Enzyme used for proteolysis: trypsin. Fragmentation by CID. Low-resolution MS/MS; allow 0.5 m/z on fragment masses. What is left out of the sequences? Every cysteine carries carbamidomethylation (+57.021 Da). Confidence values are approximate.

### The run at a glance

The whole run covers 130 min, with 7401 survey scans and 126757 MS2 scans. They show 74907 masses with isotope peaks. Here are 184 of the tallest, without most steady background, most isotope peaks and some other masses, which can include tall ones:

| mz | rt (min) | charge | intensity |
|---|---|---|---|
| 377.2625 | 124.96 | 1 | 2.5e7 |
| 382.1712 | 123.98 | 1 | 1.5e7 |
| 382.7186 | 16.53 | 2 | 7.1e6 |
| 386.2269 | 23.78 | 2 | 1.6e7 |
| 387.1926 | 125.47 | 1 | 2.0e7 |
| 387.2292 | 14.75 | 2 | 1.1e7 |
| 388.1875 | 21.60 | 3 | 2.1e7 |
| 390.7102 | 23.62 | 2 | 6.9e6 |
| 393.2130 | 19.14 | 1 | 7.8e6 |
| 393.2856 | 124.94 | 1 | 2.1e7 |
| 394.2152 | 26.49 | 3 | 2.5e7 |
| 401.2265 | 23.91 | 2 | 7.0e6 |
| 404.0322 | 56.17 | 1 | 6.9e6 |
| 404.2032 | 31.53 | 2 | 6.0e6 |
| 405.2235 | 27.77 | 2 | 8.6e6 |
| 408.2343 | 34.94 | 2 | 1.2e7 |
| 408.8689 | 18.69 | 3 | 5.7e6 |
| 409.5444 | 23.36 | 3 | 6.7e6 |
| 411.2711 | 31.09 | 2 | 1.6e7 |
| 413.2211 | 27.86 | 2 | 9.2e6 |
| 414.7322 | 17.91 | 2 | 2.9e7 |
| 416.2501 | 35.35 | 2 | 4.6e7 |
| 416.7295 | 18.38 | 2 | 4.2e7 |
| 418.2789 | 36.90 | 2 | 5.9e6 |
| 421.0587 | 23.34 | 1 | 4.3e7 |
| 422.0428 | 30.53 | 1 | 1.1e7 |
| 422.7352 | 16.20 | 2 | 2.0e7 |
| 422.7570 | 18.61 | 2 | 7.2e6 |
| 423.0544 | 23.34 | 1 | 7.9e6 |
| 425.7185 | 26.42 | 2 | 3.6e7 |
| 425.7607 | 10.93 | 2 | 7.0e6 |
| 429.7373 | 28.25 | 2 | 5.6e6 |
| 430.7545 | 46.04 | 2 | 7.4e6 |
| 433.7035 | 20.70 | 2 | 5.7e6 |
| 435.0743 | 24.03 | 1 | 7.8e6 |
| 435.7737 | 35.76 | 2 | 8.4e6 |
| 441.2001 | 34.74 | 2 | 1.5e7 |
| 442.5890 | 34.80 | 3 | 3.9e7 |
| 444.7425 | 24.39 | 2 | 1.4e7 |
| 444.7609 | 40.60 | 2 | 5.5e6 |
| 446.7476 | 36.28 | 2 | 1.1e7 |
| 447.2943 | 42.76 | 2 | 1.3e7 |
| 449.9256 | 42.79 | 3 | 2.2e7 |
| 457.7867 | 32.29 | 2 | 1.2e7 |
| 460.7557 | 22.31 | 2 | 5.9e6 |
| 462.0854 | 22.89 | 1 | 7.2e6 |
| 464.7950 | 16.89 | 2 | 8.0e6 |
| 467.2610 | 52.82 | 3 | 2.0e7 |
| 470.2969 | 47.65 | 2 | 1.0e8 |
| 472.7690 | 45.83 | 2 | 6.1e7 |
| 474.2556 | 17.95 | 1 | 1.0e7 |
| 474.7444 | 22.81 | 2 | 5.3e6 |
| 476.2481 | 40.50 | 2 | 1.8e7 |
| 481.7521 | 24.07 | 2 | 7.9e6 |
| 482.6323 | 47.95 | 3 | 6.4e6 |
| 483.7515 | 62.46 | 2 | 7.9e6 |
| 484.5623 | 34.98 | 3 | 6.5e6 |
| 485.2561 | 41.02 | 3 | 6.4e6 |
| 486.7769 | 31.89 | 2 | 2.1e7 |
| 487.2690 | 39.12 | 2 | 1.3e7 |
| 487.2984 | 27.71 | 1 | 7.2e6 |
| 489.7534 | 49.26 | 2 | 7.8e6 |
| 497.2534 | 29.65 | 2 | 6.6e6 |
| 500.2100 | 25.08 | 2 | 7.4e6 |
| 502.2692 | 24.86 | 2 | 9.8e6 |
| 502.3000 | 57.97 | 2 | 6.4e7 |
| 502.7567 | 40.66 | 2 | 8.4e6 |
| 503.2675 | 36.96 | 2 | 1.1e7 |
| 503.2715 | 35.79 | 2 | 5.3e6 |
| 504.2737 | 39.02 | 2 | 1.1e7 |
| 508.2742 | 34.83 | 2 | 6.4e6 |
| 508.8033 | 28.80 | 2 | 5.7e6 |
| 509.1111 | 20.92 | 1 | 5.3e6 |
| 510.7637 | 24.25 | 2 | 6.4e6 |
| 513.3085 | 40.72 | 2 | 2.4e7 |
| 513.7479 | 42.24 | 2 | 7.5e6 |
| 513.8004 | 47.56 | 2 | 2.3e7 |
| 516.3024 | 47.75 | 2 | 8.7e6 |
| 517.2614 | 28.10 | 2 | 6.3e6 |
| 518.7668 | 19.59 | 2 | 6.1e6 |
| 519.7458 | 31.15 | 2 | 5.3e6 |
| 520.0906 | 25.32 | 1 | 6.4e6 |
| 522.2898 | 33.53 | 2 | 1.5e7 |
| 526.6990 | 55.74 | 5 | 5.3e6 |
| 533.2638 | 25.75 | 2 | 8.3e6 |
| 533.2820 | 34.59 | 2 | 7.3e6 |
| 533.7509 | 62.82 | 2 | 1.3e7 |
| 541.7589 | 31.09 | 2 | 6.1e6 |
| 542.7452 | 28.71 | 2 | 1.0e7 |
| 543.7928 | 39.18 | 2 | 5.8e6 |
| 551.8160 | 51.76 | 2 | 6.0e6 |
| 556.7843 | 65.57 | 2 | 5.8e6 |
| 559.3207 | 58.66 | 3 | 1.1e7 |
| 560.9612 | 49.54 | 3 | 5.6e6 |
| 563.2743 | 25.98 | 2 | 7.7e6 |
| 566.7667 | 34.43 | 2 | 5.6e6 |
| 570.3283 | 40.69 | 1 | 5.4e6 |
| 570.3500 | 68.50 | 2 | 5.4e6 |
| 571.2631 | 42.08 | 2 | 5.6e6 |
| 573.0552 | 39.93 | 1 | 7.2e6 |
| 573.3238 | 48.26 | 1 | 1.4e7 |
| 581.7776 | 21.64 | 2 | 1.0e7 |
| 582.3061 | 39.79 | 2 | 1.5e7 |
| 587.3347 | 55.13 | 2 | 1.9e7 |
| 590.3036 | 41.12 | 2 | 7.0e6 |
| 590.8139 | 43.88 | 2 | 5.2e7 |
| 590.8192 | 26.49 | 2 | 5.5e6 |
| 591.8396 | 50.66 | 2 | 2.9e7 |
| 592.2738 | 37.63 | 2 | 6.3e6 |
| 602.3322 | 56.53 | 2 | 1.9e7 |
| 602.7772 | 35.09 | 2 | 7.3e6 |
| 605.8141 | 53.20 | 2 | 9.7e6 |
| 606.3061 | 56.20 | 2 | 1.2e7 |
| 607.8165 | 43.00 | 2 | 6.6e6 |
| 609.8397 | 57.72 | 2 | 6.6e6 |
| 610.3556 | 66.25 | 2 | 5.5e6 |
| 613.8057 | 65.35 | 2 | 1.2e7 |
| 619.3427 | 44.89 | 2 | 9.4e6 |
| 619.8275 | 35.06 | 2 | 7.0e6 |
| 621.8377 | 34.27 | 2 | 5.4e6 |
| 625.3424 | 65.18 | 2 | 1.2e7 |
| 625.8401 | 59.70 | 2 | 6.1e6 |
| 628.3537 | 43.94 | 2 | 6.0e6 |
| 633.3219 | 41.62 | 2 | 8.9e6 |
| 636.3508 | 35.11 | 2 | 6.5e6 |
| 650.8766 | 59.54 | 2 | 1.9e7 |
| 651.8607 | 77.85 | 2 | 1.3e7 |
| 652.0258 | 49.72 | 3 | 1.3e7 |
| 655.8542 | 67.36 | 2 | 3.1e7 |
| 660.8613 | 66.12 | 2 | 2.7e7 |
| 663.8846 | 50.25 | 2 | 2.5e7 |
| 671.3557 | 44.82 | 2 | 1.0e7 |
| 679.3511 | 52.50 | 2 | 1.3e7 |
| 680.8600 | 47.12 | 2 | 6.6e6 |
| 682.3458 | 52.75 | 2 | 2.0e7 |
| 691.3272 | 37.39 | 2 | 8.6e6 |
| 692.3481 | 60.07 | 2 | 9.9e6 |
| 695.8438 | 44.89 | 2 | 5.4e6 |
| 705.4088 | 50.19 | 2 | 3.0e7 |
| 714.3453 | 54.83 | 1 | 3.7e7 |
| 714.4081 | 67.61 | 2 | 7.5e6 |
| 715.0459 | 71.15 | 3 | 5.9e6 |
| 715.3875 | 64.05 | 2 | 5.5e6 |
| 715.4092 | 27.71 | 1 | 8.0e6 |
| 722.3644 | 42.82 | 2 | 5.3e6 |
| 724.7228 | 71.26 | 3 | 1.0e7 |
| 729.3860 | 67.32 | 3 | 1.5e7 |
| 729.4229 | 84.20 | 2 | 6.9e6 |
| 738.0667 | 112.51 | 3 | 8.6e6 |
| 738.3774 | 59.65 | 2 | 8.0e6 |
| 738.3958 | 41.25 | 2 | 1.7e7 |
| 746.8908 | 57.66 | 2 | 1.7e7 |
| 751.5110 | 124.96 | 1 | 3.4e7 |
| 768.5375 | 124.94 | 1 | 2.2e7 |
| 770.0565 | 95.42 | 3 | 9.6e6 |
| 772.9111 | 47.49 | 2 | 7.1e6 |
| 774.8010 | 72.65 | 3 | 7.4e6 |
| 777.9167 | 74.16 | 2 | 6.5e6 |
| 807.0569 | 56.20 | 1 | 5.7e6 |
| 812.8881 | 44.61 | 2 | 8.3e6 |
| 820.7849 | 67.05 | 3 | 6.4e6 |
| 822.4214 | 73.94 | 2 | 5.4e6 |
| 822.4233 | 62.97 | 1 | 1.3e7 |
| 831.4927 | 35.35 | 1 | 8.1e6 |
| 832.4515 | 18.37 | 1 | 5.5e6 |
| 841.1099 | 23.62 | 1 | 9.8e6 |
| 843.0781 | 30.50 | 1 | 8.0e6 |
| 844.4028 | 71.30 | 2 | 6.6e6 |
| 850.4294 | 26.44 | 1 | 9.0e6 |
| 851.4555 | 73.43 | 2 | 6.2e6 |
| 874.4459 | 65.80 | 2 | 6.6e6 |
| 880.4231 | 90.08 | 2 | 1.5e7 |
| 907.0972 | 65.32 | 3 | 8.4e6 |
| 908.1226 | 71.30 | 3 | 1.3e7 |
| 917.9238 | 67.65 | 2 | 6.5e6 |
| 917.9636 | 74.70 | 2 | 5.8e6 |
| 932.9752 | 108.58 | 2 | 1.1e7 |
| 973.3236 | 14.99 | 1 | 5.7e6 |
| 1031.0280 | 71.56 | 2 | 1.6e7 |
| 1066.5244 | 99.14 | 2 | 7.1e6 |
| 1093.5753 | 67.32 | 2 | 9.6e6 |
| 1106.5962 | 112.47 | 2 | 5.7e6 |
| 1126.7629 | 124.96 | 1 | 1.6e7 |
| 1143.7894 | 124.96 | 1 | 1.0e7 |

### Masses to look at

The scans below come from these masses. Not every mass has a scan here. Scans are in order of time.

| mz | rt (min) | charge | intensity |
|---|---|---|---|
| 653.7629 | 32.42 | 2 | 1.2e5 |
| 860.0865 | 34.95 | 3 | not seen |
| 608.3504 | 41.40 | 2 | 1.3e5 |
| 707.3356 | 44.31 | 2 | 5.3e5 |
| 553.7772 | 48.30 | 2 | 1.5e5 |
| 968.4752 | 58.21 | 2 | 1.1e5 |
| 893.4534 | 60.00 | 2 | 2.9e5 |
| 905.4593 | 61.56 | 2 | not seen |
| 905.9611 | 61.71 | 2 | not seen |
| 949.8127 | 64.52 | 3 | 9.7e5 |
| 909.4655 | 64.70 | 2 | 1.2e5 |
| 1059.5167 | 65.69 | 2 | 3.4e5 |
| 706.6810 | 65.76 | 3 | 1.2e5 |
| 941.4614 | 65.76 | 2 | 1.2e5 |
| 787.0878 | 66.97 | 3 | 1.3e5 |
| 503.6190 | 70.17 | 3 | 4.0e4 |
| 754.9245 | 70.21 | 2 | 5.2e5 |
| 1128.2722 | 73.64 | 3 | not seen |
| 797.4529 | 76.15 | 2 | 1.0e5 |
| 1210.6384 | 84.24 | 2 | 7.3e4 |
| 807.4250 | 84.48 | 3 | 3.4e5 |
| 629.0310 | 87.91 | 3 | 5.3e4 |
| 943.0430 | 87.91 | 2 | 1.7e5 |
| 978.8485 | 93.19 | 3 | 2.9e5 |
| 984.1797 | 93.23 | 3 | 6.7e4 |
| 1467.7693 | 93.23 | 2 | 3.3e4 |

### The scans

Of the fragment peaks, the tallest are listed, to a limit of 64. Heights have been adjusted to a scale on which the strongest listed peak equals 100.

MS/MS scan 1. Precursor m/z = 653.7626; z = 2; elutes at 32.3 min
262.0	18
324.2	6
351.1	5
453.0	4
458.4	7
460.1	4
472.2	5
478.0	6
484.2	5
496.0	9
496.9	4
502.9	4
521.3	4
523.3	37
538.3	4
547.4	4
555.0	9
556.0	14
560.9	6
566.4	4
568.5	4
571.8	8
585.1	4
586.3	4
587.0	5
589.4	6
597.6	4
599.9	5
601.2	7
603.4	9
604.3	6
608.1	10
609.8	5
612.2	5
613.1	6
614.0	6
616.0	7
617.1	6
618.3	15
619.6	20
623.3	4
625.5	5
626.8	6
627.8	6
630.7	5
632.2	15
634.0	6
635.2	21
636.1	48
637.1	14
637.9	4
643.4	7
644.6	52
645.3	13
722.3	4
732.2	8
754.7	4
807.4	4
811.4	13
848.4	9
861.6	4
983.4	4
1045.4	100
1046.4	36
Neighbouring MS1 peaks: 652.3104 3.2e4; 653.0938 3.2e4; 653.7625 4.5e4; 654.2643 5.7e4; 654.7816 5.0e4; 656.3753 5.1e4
Top candidate: TCPSEFTCPAH
Reliability: almost certain, 99%
Identified fragments:
  262.0 b_2
  324.2 y_3
  484.2 y_4
  523.3 y_9^2
  585.1 y_5
  603.4 y_10^2
  644.6 prec-H2O^2
  722.3 b_6
  732.2 y_6
  983.4 b_8
  1045.4 y_9
  1046.4 y_9+i

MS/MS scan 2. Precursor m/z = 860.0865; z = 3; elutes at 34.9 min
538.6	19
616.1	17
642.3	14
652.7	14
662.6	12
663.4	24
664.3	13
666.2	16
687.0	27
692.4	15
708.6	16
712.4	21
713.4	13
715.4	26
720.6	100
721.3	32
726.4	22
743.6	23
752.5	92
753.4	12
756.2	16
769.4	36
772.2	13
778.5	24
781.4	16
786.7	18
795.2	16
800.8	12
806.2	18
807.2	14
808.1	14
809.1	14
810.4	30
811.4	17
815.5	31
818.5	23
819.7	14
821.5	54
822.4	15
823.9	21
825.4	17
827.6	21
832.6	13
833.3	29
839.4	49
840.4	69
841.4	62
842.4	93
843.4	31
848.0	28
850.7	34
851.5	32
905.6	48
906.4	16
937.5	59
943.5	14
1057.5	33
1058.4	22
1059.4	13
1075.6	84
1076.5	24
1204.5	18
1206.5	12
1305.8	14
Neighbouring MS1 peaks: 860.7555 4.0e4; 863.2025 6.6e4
Top candidate: RPSAAGSAAPAPDGPAEPAGDSGTLTTR
Reliability: highly likely, 90%
Identified fragments:
  652.7 b_15^2
  687.0 y_14^2
  715.4 y_15^2
  743.6 b_17-H2O^2
  752.5 b_17^2
  769.4 b_9
  800.8 b_18^2
  821.5 y_17^2
  850.7 y_8
  905.6 y_19^2
  937.5 b_11
  1075.6 y_11
  1076.5 y_11+i
  1204.5 y_12
  1206.5 b_14

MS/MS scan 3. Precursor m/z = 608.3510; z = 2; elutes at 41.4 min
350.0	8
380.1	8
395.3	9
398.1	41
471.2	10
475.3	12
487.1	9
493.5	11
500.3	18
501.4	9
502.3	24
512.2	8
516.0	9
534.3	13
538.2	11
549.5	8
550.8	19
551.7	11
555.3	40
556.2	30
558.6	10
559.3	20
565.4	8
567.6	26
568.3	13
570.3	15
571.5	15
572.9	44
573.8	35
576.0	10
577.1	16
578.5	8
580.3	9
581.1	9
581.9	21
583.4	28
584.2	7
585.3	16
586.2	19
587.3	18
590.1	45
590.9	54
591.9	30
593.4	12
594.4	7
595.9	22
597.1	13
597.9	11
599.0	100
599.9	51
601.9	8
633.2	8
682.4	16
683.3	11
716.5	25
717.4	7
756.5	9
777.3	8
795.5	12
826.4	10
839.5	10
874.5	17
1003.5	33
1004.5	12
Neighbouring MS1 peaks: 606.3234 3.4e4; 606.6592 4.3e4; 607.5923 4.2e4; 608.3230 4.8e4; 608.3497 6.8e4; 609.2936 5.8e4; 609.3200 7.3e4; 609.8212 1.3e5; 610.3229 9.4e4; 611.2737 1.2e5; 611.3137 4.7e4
Top candidate: VIESAIQQSLK
Reliability: highly likely, 95%
Identified fragments:
  475.3 y_4
  500.3 b_5
  502.3 y_9^2
  599.0 prec-H2O^2
  716.5 y_6
  717.4 y_6+i
  874.5 y_8
  1003.5 y_9
  1004.5 y_9+i

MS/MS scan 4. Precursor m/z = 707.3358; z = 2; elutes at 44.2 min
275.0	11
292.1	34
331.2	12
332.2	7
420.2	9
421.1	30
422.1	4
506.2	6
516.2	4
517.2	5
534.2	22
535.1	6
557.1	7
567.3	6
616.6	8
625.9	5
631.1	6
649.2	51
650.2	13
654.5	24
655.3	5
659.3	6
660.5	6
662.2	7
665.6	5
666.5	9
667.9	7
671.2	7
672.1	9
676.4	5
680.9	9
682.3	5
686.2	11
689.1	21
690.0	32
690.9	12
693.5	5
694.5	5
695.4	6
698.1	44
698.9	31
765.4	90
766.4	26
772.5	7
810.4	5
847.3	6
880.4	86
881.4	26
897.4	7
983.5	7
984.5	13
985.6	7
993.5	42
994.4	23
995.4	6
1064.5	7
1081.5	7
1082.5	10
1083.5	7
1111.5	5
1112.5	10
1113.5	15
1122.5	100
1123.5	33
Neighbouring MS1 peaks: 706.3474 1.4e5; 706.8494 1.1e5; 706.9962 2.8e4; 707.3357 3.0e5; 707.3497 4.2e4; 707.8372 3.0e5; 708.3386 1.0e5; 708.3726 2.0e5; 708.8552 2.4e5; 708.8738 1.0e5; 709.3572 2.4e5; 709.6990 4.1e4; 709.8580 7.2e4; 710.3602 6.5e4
Top candidate: YQEIDPTFSGTR
Reliability: almost certain, 99%
Identified fragments:
  275.0 b_2-NH3
  292.1 b_2
  420.2 y_4
  421.1 b_3
  422.1 b_3+i
  506.2 a_4
  516.2 b_4-H2O
  517.2 b_4-NH3
  534.2 b_4
  535.1 b_4+i
  567.3 y_5
  625.9 y_11^2
  649.2 b_5
  650.2 b_5+i
  698.1 prec-H2O^2
  765.4 y_7
  766.4 y_7+i
  847.3 b_7
  880.4 y_8
  881.4 y_8+i
  993.5 y_9
  1064.5 b_9-NH3
  1081.5 b_9
  1122.5 y_10
  1123.5 y_10+i

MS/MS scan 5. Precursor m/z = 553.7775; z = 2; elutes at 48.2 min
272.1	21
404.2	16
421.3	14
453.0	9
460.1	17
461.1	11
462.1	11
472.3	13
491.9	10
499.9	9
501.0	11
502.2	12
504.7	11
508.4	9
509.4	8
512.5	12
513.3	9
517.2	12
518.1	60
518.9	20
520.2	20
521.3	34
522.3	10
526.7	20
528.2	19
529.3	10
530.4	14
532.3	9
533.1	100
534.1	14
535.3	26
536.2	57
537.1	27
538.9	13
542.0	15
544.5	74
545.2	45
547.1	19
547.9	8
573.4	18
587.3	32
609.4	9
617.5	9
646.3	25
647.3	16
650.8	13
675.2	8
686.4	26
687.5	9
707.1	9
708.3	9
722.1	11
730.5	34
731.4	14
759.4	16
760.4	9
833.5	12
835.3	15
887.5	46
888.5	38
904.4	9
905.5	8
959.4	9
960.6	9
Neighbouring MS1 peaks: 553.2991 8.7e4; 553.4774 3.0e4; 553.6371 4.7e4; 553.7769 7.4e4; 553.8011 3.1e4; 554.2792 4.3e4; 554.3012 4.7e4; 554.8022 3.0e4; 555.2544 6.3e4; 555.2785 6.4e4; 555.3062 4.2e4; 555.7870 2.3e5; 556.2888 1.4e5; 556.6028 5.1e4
Top candidate: SDAFVDSIPR
Reliability: highly likely, 95%
Identified fragments:
  272.1 y_2
  421.3 b_4
  472.3 y_4
  502.2 b_5-H2O
  520.2 b_5
  544.5 prec-H2O^2
  587.3 y_5
  686.4 y_6
  687.5 y_6+i
  833.5 y_7
  835.3 b_8
  904.4 y_8

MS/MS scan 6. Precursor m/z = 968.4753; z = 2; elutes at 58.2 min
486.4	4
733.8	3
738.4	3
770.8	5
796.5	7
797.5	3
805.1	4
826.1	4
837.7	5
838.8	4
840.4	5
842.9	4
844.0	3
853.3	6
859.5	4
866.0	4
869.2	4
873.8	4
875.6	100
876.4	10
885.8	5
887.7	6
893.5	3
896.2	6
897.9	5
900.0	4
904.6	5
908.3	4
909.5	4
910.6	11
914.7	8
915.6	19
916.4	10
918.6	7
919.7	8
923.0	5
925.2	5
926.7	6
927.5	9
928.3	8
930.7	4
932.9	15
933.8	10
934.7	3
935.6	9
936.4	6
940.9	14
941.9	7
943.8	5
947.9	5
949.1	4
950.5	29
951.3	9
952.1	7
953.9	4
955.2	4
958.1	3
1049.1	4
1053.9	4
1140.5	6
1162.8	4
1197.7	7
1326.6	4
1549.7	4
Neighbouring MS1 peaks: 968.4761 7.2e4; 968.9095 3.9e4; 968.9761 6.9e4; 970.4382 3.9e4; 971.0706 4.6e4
Top candidate: SVPYYEGDDNPNVVVLR
Reliability: almost certain, 99%
Identified fragments:
  486.4 y_4
  875.6 y_15^2
  910.6 y_8
  1197.7 y_11
  1326.6 y_12
  1549.7 b_14

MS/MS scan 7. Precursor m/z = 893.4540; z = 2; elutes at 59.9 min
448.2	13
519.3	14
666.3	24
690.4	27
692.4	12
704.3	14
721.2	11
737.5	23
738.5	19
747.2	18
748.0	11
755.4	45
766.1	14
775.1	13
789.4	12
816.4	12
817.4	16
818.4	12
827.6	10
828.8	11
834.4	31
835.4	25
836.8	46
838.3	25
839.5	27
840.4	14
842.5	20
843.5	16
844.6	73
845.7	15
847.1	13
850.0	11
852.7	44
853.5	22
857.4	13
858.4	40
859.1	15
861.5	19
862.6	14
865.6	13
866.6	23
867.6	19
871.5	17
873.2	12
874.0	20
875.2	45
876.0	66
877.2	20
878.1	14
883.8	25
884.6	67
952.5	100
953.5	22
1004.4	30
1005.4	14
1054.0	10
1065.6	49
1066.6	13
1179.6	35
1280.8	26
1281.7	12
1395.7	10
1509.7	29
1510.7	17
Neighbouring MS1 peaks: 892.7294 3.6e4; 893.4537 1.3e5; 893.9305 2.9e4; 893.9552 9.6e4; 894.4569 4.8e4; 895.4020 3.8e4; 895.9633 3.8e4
Top candidate: IYGGDTNINTAFATSLK
Reliability: almost certain, 99%
Identified fragments:
  448.2 y_4
  519.3 y_5
  666.3 y_6
  704.3 b_7-NH3
  721.2 b_7
  737.5 y_7
  755.4 y_15^2
  816.4 b_8-H2O
  817.4 b_8-NH3
  834.4 b_8
  836.8 y_16^2
  884.6 prec-H2O^2
  952.5 y_9
  953.5 y_9+i
  1065.6 y_10
  1066.6 y_10+i
  1179.6 y_11
  1280.8 y_12
  1281.7 y_12+i
  1395.7 y_13
  1509.7 y_15
  1510.7 y_15+i

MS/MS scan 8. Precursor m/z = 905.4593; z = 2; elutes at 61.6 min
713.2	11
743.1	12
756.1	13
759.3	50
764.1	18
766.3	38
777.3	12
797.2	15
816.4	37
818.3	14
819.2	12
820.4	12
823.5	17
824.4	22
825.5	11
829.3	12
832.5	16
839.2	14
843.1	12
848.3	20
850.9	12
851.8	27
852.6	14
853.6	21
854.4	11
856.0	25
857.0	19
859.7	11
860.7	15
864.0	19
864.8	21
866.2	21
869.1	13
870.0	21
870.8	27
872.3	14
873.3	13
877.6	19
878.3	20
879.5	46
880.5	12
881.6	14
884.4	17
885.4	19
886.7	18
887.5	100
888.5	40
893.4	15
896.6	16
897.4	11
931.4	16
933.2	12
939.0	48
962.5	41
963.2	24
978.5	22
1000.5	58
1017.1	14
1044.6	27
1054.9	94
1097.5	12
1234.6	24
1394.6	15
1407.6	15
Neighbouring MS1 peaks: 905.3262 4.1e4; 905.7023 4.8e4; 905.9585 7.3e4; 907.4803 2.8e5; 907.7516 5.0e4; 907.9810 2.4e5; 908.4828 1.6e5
Top candidate: SSQLCGQAVISYLQQK
Reliability: highly likely, 90%
Identified fragments:
  766.3 y_6
  818.3 y_14^2
  879.5 y_7
  880.5 y_7+i
  896.6 prec-H2O^2
  931.4 b_9
  978.5 y_8
  1044.6 b_10
  1234.6 y_11
  1394.6 y_12
  1407.6 b_13

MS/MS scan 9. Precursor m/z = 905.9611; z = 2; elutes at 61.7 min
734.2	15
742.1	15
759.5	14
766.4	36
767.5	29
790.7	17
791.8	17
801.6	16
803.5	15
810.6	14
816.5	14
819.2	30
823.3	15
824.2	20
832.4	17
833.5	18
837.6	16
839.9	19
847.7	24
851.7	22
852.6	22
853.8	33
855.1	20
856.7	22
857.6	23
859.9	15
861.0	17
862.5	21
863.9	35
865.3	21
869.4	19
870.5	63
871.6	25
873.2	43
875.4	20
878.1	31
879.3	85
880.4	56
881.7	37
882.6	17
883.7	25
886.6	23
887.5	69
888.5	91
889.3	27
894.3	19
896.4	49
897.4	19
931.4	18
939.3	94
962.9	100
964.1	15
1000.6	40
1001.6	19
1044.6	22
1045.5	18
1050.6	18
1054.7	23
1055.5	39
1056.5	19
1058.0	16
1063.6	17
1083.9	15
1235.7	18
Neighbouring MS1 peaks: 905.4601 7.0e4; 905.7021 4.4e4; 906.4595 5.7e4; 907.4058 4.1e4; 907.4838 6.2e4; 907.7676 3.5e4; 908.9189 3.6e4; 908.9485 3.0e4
Top candidate: unassigned

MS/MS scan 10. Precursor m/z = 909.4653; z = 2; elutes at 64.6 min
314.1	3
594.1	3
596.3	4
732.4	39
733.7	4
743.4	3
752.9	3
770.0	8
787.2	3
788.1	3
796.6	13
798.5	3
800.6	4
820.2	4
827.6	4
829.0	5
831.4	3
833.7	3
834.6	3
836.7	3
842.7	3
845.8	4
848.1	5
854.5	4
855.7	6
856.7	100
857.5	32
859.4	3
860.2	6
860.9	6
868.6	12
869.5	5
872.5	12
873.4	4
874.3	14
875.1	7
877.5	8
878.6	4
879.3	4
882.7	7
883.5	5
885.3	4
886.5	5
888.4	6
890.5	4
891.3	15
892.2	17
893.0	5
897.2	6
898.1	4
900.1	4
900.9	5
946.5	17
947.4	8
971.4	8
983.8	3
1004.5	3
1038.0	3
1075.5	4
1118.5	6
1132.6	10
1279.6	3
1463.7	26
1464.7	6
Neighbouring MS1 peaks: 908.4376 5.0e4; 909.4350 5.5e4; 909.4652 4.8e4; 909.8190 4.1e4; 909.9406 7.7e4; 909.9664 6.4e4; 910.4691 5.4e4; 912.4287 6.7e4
Top candidate: ILQPSFGEPGQCFPLK
Reliability: highly likely, 90%
Identified fragments:
  732.4 y_13^2
  743.4 b_7
  796.6 y_14^2
  831.4 y_7-H2O
  854.5 b_8-H2O
  872.5 b_8
  873.4 b_8+i
  946.5 y_8
  947.4 y_8+i
  1075.5 y_9
  1132.6 y_10
  1279.6 y_11
  1463.7 y_13
  1464.7 y_13+i

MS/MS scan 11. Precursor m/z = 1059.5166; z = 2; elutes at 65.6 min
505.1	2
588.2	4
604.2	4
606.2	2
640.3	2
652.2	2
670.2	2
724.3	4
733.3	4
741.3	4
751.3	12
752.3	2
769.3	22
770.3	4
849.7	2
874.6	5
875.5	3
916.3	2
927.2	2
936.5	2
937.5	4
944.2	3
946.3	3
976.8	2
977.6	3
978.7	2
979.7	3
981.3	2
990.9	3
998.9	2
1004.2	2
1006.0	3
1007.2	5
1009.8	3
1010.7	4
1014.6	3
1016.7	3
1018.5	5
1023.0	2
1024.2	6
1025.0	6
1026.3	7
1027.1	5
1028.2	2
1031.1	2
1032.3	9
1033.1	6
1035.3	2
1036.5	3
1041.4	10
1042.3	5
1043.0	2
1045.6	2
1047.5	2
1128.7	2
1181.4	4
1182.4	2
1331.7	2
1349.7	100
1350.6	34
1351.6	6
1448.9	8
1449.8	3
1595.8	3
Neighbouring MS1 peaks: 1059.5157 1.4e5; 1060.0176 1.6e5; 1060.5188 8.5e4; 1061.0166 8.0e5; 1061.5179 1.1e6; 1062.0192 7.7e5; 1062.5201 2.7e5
Top candidate: YTEEFVPADEGAYTIVVSK
Reliability: highly likely, 90%
Identified fragments:
  505.1 b_4-H2O
  652.2 b_5-H2O
  670.2 b_5
  741.3 a_6
  751.3 b_6-H2O
  752.3 b_6-H2O+i
  769.3 b_6
  770.3 b_6+i
  1181.4 b_10
  1182.4 b_10+i
  1331.7 y_13-H2O
  1349.7 y_13
  1350.6 y_13+i
  1448.9 y_14
  1449.8 y_14+i
  1595.8 y_15

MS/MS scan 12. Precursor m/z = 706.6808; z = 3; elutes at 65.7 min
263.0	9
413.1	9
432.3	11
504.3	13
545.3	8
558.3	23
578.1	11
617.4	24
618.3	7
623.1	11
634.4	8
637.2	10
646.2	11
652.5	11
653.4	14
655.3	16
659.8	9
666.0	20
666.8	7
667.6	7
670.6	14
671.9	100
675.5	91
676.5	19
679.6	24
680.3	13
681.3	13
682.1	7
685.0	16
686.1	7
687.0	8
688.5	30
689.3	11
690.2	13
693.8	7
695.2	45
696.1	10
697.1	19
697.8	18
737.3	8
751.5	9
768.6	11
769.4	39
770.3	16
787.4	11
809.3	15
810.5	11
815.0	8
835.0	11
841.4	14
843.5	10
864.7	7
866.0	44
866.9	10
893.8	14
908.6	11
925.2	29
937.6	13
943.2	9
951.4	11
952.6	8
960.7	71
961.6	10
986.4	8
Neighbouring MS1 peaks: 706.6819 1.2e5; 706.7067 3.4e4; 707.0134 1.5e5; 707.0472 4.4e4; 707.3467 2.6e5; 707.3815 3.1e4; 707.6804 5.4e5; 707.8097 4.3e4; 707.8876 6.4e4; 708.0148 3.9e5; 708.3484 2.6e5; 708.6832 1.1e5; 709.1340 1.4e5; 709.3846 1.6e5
Top candidate: YTEEFVPADEGAYTIVVSK
Reliability: highly likely, 90%
Identified fragments:
  432.3 y_4
  545.3 y_5
  646.2 y_6 or b_12-H2O^2
  655.3 b_12^2
  675.5 y_13^2
  769.4 b_6
  770.3 b_6+i
  787.4 b_14^2
  809.3 y_7
  893.8 b_16^2
  937.6 y_9 or b_8
  943.2 b_17^2
  986.4 b_18^2

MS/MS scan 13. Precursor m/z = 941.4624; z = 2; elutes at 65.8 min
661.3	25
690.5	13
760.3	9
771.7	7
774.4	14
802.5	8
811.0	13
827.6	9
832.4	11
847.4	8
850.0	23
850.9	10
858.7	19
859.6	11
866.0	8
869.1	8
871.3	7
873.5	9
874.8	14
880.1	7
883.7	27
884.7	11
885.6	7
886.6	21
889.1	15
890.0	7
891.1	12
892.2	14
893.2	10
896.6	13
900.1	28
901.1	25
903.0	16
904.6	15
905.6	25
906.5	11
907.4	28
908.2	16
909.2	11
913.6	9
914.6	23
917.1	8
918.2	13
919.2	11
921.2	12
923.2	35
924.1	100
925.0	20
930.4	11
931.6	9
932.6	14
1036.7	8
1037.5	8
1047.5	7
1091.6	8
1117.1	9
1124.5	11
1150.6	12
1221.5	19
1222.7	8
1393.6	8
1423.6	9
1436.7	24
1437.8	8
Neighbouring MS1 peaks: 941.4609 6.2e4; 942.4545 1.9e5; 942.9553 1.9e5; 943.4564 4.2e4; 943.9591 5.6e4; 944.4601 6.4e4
Top candidate: NFAISQANYVLGDNPMK
Reliability: highly likely, 90%
Identified fragments:
  661.3 y_6 or b_6
  774.4 y_7
  811.0 y_15^2
  873.5 y_8
  932.6 prec-H2O^2
  1091.6 b_10-NH3
  1150.6 y_10
  1221.5 y_11
  1222.7 y_11+i
  1393.6 b_13
  1436.7 y_13
  1437.8 y_13+i

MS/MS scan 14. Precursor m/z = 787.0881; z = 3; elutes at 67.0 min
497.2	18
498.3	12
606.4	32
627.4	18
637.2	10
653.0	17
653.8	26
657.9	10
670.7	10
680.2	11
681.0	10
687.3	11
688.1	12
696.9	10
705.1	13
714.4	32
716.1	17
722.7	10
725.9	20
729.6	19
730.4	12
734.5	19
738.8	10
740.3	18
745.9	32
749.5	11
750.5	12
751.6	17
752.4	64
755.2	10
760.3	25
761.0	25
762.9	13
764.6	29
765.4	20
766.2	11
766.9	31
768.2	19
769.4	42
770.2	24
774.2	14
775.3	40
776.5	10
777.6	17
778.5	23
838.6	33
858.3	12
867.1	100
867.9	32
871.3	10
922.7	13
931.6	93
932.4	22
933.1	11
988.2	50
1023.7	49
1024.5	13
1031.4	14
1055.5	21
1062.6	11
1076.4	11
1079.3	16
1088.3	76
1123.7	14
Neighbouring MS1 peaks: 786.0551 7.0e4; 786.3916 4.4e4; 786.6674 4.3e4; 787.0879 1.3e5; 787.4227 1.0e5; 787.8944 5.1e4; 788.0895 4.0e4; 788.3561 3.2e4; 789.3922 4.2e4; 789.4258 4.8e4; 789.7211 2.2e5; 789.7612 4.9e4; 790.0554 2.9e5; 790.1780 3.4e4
Top candidate: IAEALEGFTSERPELLLQQSK
Reliability: almost certain, 99%
Identified fragments:
  606.4 y_10^2
  627.4 b_6
  653.0 b_12^2
  714.4 y_12^2
  766.2 b_14^2
  838.6 y_14^2
  867.1 y_15^2
  931.6 y_16^2
  988.2 y_17^2
  1023.7 y_18^2
  1055.5 y_9
  1088.3 y_19^2
  1123.7 y_20^2

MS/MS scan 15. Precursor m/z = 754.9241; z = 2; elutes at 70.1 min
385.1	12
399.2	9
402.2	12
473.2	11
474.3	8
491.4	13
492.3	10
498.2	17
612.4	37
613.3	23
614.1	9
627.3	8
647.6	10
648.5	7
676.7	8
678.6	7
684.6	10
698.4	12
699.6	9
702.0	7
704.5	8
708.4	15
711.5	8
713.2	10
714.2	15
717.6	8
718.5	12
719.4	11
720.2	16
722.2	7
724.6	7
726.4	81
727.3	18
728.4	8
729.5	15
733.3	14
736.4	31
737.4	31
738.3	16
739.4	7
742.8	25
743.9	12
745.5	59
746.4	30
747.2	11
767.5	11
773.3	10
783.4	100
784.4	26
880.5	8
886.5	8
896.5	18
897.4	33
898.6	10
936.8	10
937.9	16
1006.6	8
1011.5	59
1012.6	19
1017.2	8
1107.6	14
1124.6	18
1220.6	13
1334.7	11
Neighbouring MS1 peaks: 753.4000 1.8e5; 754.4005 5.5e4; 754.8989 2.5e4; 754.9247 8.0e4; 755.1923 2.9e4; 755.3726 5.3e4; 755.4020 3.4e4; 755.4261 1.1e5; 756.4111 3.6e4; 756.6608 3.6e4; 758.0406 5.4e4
Top candidate: VDVAIDLGNPLLNR
Reliability: almost certain, 99%
Identified fragments:
  385.1 b_4
  402.2 y_3
  498.2 b_5
  612.4 y_5
  613.3 b_6
  614.1 b_6+i
  698.4 a_7
  708.4 b_7-H2O or y_6-H2O
  726.4 y_6 or b_7
  745.5 prec-H2O^2
  783.4 y_7
  784.4 y_7+i
  880.5 b_9-NH3
  896.5 y_8
  897.4 b_9
  1011.5 y_9
  1012.6 y_9+i
  1107.6 b_11
  1124.6 y_10
  1220.6 b_12
  1334.7 b_13

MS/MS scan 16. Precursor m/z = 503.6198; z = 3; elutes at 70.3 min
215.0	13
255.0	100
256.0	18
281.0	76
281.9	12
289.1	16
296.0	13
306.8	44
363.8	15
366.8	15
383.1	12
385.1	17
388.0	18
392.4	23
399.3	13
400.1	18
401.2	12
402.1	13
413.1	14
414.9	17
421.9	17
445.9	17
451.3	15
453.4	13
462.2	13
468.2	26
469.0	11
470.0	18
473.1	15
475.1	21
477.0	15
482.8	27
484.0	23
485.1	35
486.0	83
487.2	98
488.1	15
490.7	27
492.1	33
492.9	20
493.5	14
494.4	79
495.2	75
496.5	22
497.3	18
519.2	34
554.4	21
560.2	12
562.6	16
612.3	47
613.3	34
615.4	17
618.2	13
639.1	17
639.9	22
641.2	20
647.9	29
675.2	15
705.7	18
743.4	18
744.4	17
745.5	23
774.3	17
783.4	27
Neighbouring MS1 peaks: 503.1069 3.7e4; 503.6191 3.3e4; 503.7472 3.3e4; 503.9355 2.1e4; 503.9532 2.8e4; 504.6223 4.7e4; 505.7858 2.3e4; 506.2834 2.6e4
Top candidate: VDVAIDLGNPLLNR
Reliability: almost certain, 99%
Identified fragments:
  215.0 b_2
  289.1 y_2
  306.8 y_5^2
  363.8 b_7^2 or y_6^2
  392.4 y_7^2 or b_8^2
  402.1 y_3
  612.3 y_5
  647.9 y_12^2
  783.4 y_7 or b_8

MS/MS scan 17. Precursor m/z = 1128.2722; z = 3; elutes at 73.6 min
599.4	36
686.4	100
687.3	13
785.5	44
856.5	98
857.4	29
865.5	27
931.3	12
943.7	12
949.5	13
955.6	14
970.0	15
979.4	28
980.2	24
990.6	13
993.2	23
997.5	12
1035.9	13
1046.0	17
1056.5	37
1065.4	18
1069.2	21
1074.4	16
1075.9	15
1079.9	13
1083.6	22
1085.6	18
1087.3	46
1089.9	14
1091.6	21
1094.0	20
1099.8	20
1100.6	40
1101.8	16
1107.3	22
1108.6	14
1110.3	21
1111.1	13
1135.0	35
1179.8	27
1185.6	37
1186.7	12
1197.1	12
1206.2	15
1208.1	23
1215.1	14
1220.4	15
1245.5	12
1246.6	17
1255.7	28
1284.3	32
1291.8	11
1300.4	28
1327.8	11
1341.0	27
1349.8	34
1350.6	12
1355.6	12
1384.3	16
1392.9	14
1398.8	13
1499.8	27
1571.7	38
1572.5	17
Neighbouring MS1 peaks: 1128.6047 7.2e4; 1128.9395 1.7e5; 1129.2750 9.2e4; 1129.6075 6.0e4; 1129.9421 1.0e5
Top candidate: no reliable match

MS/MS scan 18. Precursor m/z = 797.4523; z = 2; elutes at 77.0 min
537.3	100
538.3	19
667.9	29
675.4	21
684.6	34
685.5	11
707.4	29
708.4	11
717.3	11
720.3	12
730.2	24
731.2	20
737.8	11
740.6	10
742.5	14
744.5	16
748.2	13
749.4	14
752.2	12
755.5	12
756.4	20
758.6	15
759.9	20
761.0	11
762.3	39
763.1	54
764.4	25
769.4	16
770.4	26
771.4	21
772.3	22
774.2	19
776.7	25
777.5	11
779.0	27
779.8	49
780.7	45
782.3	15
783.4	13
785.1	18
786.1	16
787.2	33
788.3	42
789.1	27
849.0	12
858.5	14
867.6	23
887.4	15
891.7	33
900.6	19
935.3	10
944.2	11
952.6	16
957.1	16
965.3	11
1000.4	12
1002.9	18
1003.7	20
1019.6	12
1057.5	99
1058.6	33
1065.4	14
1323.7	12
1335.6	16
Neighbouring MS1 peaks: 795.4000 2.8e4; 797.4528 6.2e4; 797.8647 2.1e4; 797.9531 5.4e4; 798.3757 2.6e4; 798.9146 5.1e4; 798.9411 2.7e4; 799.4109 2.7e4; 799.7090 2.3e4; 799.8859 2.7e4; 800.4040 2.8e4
Top candidate: LLGEFDLVGIPPAPR
Reliability: about even, 50%
Next best: something else, about even, 50%
Identified fragments:
  537.3 y_5
  538.3 y_5+i
  675.4 b_6
  684.6 y_13^2
  707.4 y_7
  708.4 y_7+i
  770.4 b_7-H2O
  887.4 b_8
  1057.5 b_10
  1058.6 b_10+i

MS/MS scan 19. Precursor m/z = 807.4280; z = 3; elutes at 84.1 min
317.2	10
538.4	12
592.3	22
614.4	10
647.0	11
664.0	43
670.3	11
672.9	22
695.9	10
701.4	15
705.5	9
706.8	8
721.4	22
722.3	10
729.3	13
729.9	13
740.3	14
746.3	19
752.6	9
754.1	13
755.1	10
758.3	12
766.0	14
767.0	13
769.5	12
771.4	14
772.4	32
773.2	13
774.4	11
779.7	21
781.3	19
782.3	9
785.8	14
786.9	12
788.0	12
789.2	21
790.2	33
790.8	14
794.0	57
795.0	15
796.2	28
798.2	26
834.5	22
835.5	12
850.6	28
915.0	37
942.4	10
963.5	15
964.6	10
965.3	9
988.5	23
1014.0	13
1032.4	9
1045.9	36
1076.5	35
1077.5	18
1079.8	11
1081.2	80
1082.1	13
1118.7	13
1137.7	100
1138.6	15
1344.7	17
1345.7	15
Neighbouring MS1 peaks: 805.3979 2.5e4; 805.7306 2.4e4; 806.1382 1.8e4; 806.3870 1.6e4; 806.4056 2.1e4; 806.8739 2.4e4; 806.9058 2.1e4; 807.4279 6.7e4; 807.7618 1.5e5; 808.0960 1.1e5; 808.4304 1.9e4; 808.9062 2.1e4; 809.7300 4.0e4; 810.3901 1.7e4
Top candidate: IAPAGQYSLQDTVLELEFQGIK
Reliability: highly likely, 90%
Identified fragments:
  317.2 y_3
  538.4 b_6
  592.3 y_5
  614.4 b_12-H2O^2
  664.0 b_13-H2O^2
  672.9 b_13^2
  701.4 b_7
  721.4 y_6
  722.3 y_6+i
  729.3 b_14^2
  794.0 b_15^2
  834.5 y_7
  835.5 y_7+i
  850.6 b_16^2
  915.0 b_17^2
  942.4 y_16^2
  963.5 y_8
  964.6 y_8+i
  988.5 b_18^2
  1076.5 y_9
  1077.5 y_9+i
  1081.2 b_20^2
  1118.7 y_20^2
  1137.7 b_21^2
  1344.7 b_13
  1345.7 b_13+i

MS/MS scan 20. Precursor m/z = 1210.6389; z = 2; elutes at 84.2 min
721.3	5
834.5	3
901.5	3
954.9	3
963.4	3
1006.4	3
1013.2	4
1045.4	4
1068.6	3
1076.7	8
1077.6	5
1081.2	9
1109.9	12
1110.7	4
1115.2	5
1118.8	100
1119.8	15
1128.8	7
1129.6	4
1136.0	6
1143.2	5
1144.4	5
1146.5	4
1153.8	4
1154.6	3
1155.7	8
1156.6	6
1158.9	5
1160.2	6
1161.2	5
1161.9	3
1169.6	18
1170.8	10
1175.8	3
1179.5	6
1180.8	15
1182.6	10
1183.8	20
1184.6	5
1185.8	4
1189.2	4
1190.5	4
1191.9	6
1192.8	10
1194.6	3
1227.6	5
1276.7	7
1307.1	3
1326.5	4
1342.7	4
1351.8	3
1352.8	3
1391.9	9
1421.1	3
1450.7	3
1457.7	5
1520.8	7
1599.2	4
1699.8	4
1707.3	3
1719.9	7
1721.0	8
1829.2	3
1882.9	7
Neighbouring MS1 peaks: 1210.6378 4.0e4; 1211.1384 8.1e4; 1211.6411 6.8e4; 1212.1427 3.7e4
The same neutral mass as scan 19, in a different charge state and at about the same time. The peaks in common include scan 19's y_6, y_7, y_8, y_9 and y_20^2.
Top candidate: IAPAGQYSLQDTVLELEFQGIK
Reliability: almost certain, 99%
Identified fragments:
  721.3 y_6
  834.5 y_7
  901.5 b_9
  963.4 y_8
  1076.7 y_9
  1077.6 y_9+i
  1118.8 y_20^2
  1175.8 y_10
  1227.6 b_12-H2O
  1276.7 y_11
  1326.5 b_13-H2O
  1391.9 y_12
  1457.7 b_14
  1699.8 b_16
  1719.9 y_15
  1721.0 y_15+i
  1882.9 y_16

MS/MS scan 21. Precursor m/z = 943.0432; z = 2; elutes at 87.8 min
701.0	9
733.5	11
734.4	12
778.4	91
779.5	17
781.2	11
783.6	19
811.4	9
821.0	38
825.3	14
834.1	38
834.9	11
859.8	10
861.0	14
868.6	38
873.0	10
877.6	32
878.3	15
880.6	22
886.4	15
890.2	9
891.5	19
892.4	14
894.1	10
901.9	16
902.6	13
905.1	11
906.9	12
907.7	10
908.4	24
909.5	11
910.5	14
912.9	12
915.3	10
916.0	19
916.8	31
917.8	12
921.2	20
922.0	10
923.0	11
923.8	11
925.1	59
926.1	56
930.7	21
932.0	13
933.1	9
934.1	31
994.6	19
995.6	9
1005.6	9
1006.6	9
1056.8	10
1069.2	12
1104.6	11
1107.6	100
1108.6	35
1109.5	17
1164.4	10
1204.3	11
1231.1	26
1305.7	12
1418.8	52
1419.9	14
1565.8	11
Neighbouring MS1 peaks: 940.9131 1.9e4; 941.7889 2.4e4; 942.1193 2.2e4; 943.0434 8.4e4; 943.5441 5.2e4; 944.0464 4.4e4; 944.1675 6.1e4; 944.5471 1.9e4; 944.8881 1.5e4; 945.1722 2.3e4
Top candidate: LLSRPDVVNLPTIFTSL
Reliability: almost certain, 99%
Identified fragments:
  778.4 y_7
  779.5 y_7+i
  834.1 b_15^2
  877.6 b_16^2 or y_16-H2O^2
  880.6 b_8
  891.5 y_8
  892.4 y_8+i
  934.1 prec-H2O^2
  994.6 b_9
  995.6 b_9+i
  1005.6 y_9
  1104.6 y_10
  1107.6 b_10
  1108.6 b_10+i
  1305.7 b_12
  1418.8 b_13
  1419.9 b_13+i

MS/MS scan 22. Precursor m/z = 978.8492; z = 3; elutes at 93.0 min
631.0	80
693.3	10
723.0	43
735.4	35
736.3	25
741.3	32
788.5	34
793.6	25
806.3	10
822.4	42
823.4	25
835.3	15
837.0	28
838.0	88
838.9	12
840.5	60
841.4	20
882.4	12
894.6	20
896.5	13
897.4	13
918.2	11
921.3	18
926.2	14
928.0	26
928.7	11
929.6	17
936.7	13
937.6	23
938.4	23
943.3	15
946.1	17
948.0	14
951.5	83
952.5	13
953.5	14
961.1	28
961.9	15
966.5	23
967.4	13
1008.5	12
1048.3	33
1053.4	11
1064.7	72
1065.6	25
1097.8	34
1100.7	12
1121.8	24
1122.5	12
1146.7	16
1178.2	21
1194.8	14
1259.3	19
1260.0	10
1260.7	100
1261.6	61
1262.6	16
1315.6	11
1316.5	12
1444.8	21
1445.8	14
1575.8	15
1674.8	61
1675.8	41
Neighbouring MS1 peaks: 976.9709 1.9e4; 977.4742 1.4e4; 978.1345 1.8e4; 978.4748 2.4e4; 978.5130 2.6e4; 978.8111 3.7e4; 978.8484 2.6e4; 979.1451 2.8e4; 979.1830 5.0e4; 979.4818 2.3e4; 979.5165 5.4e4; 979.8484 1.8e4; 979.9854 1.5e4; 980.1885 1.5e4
Top candidate: AGPFVGLVVPNTYEMVPVLESPSFVASK
Reliability: highly likely, 90%
Identified fragments:
  631.0 y_12^2
  723.0 b_14^2
  735.4 y_7
  741.3 b_8
  788.5 b_15^2
  822.4 y_8
  823.4 y_8+i
  838.0 b_16^2
  840.5 b_9
  841.4 b_9+i
  937.6 b_10
  951.5 y_9
  952.5 y_9+i
  1048.3 y_19^2 or b_20-H2O^2
  1064.7 y_10
  1065.6 y_10+i
  1097.8 y_20^2
  1100.7 b_21^2
  1194.8 y_22-H2O^2
  1260.7 y_12
  1261.6 y_12+i
  1315.6 b_13
  1444.8 b_14
  1445.8 b_14+i
  1575.8 b_15
  1674.8 b_16
  1675.8 b_16+i

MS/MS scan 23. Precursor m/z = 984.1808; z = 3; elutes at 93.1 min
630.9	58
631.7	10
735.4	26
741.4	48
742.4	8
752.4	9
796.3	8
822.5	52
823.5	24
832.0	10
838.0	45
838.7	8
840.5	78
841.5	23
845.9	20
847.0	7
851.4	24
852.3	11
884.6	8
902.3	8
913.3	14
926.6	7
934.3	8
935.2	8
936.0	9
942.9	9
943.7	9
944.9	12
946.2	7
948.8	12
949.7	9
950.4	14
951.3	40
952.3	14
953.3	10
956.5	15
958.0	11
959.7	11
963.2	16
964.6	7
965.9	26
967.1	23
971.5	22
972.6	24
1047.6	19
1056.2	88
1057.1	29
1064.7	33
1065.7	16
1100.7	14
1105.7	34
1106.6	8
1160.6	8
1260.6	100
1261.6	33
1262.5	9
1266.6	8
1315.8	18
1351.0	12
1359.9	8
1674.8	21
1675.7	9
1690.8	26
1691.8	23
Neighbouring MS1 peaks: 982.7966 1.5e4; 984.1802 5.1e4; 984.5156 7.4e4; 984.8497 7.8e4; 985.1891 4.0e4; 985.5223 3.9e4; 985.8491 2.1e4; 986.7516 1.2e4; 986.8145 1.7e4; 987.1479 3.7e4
Compared with scan 22, this peptide measures about 15.99 Da heavier. Recurring here: scan 22's b_8, b_9, b_13, y_7, y_8, y_9, y_12 and y_12^2. Moved by the same mass, divided by the ion's charge: that scan's b_15^2 to 796.3, b_16 to 1690.8, b_16^2 to 845.9, y_20^2 to 1105.7.
Top candidate: AGPFVGLVVPNTYEM(ox)VPVLESPSFVASK
Reliability: highly likely, 90%
Identified fragments:
  630.9 y_12^2
  735.4 y_7
  741.4 b_8
  742.4 b_8+i
  796.3 b_15^2
  822.5 y_8
  823.5 y_8+i
  840.5 b_9
  841.5 b_9+i
  845.9 b_16^2
  934.3 y_9-NH3
  950.4 y_17^2
  951.3 y_9
  952.3 y_9+i
  1056.2 y_19^2
  1064.7 y_10 or b_20^2
  1105.7 y_20^2
  1260.6 y_12
  1261.6 y_12+i
  1315.8 b_13
  1690.8 b_16
  1691.8 b_16+i

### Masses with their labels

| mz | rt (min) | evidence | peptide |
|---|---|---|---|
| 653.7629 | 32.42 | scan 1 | TCPSEFTCPAH |
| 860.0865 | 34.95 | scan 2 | RPSAAGSAAPAPDGPAEPAGDSGTLTTR |
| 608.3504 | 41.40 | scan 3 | VIESAIQQSLK |
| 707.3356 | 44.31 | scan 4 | YQEIDPTFSGTR |
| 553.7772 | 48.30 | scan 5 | SDAFVDSIPR |
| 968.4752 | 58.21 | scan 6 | SVPYYEGDDNPNVVVLR |
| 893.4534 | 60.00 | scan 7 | IYGGDTNINTAFATSLK |
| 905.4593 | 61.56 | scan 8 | SSQLCGQAVISYLQQK |
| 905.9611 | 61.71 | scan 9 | unknown |
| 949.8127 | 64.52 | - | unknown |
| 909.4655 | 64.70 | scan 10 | ILQPSFGEPGQCFPLK |
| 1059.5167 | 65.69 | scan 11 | YTEEFVPADEGAYTIVVSK |
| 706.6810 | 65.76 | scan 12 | YTEEFVPADEGAYTIVVSK |
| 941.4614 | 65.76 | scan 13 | NFAISQANYVLGDNPMK |
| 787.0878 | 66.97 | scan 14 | IAEALEGFTSERPELLLQQSK |
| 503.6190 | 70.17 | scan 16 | VDVAIDLGNPLLNR |
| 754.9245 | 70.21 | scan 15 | VDVAIDLGNPLLNR |
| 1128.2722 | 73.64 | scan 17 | unknown |
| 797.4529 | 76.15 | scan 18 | LLGEFDLVGIPPAPR (only a guess) |
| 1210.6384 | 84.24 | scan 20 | IAPAGQYSLQDTVLELEFQGIK |
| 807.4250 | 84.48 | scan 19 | IAPAGQYSLQDTVLELEFQGIK |
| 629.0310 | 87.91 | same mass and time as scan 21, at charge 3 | LLSRPDVVNLPTIFTSL |
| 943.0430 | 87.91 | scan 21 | LLSRPDVVNLPTIFTSL |
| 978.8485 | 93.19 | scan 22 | AGPFVGLVVPNTYEMVPVLESPSFVASK |
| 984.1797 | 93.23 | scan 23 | AGPFVGLVVPNTYEM(ox)VPVLESPSFVASK |
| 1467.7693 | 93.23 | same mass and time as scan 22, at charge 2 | AGPFVGLVVPNTYEMVPVLESPSFVASK |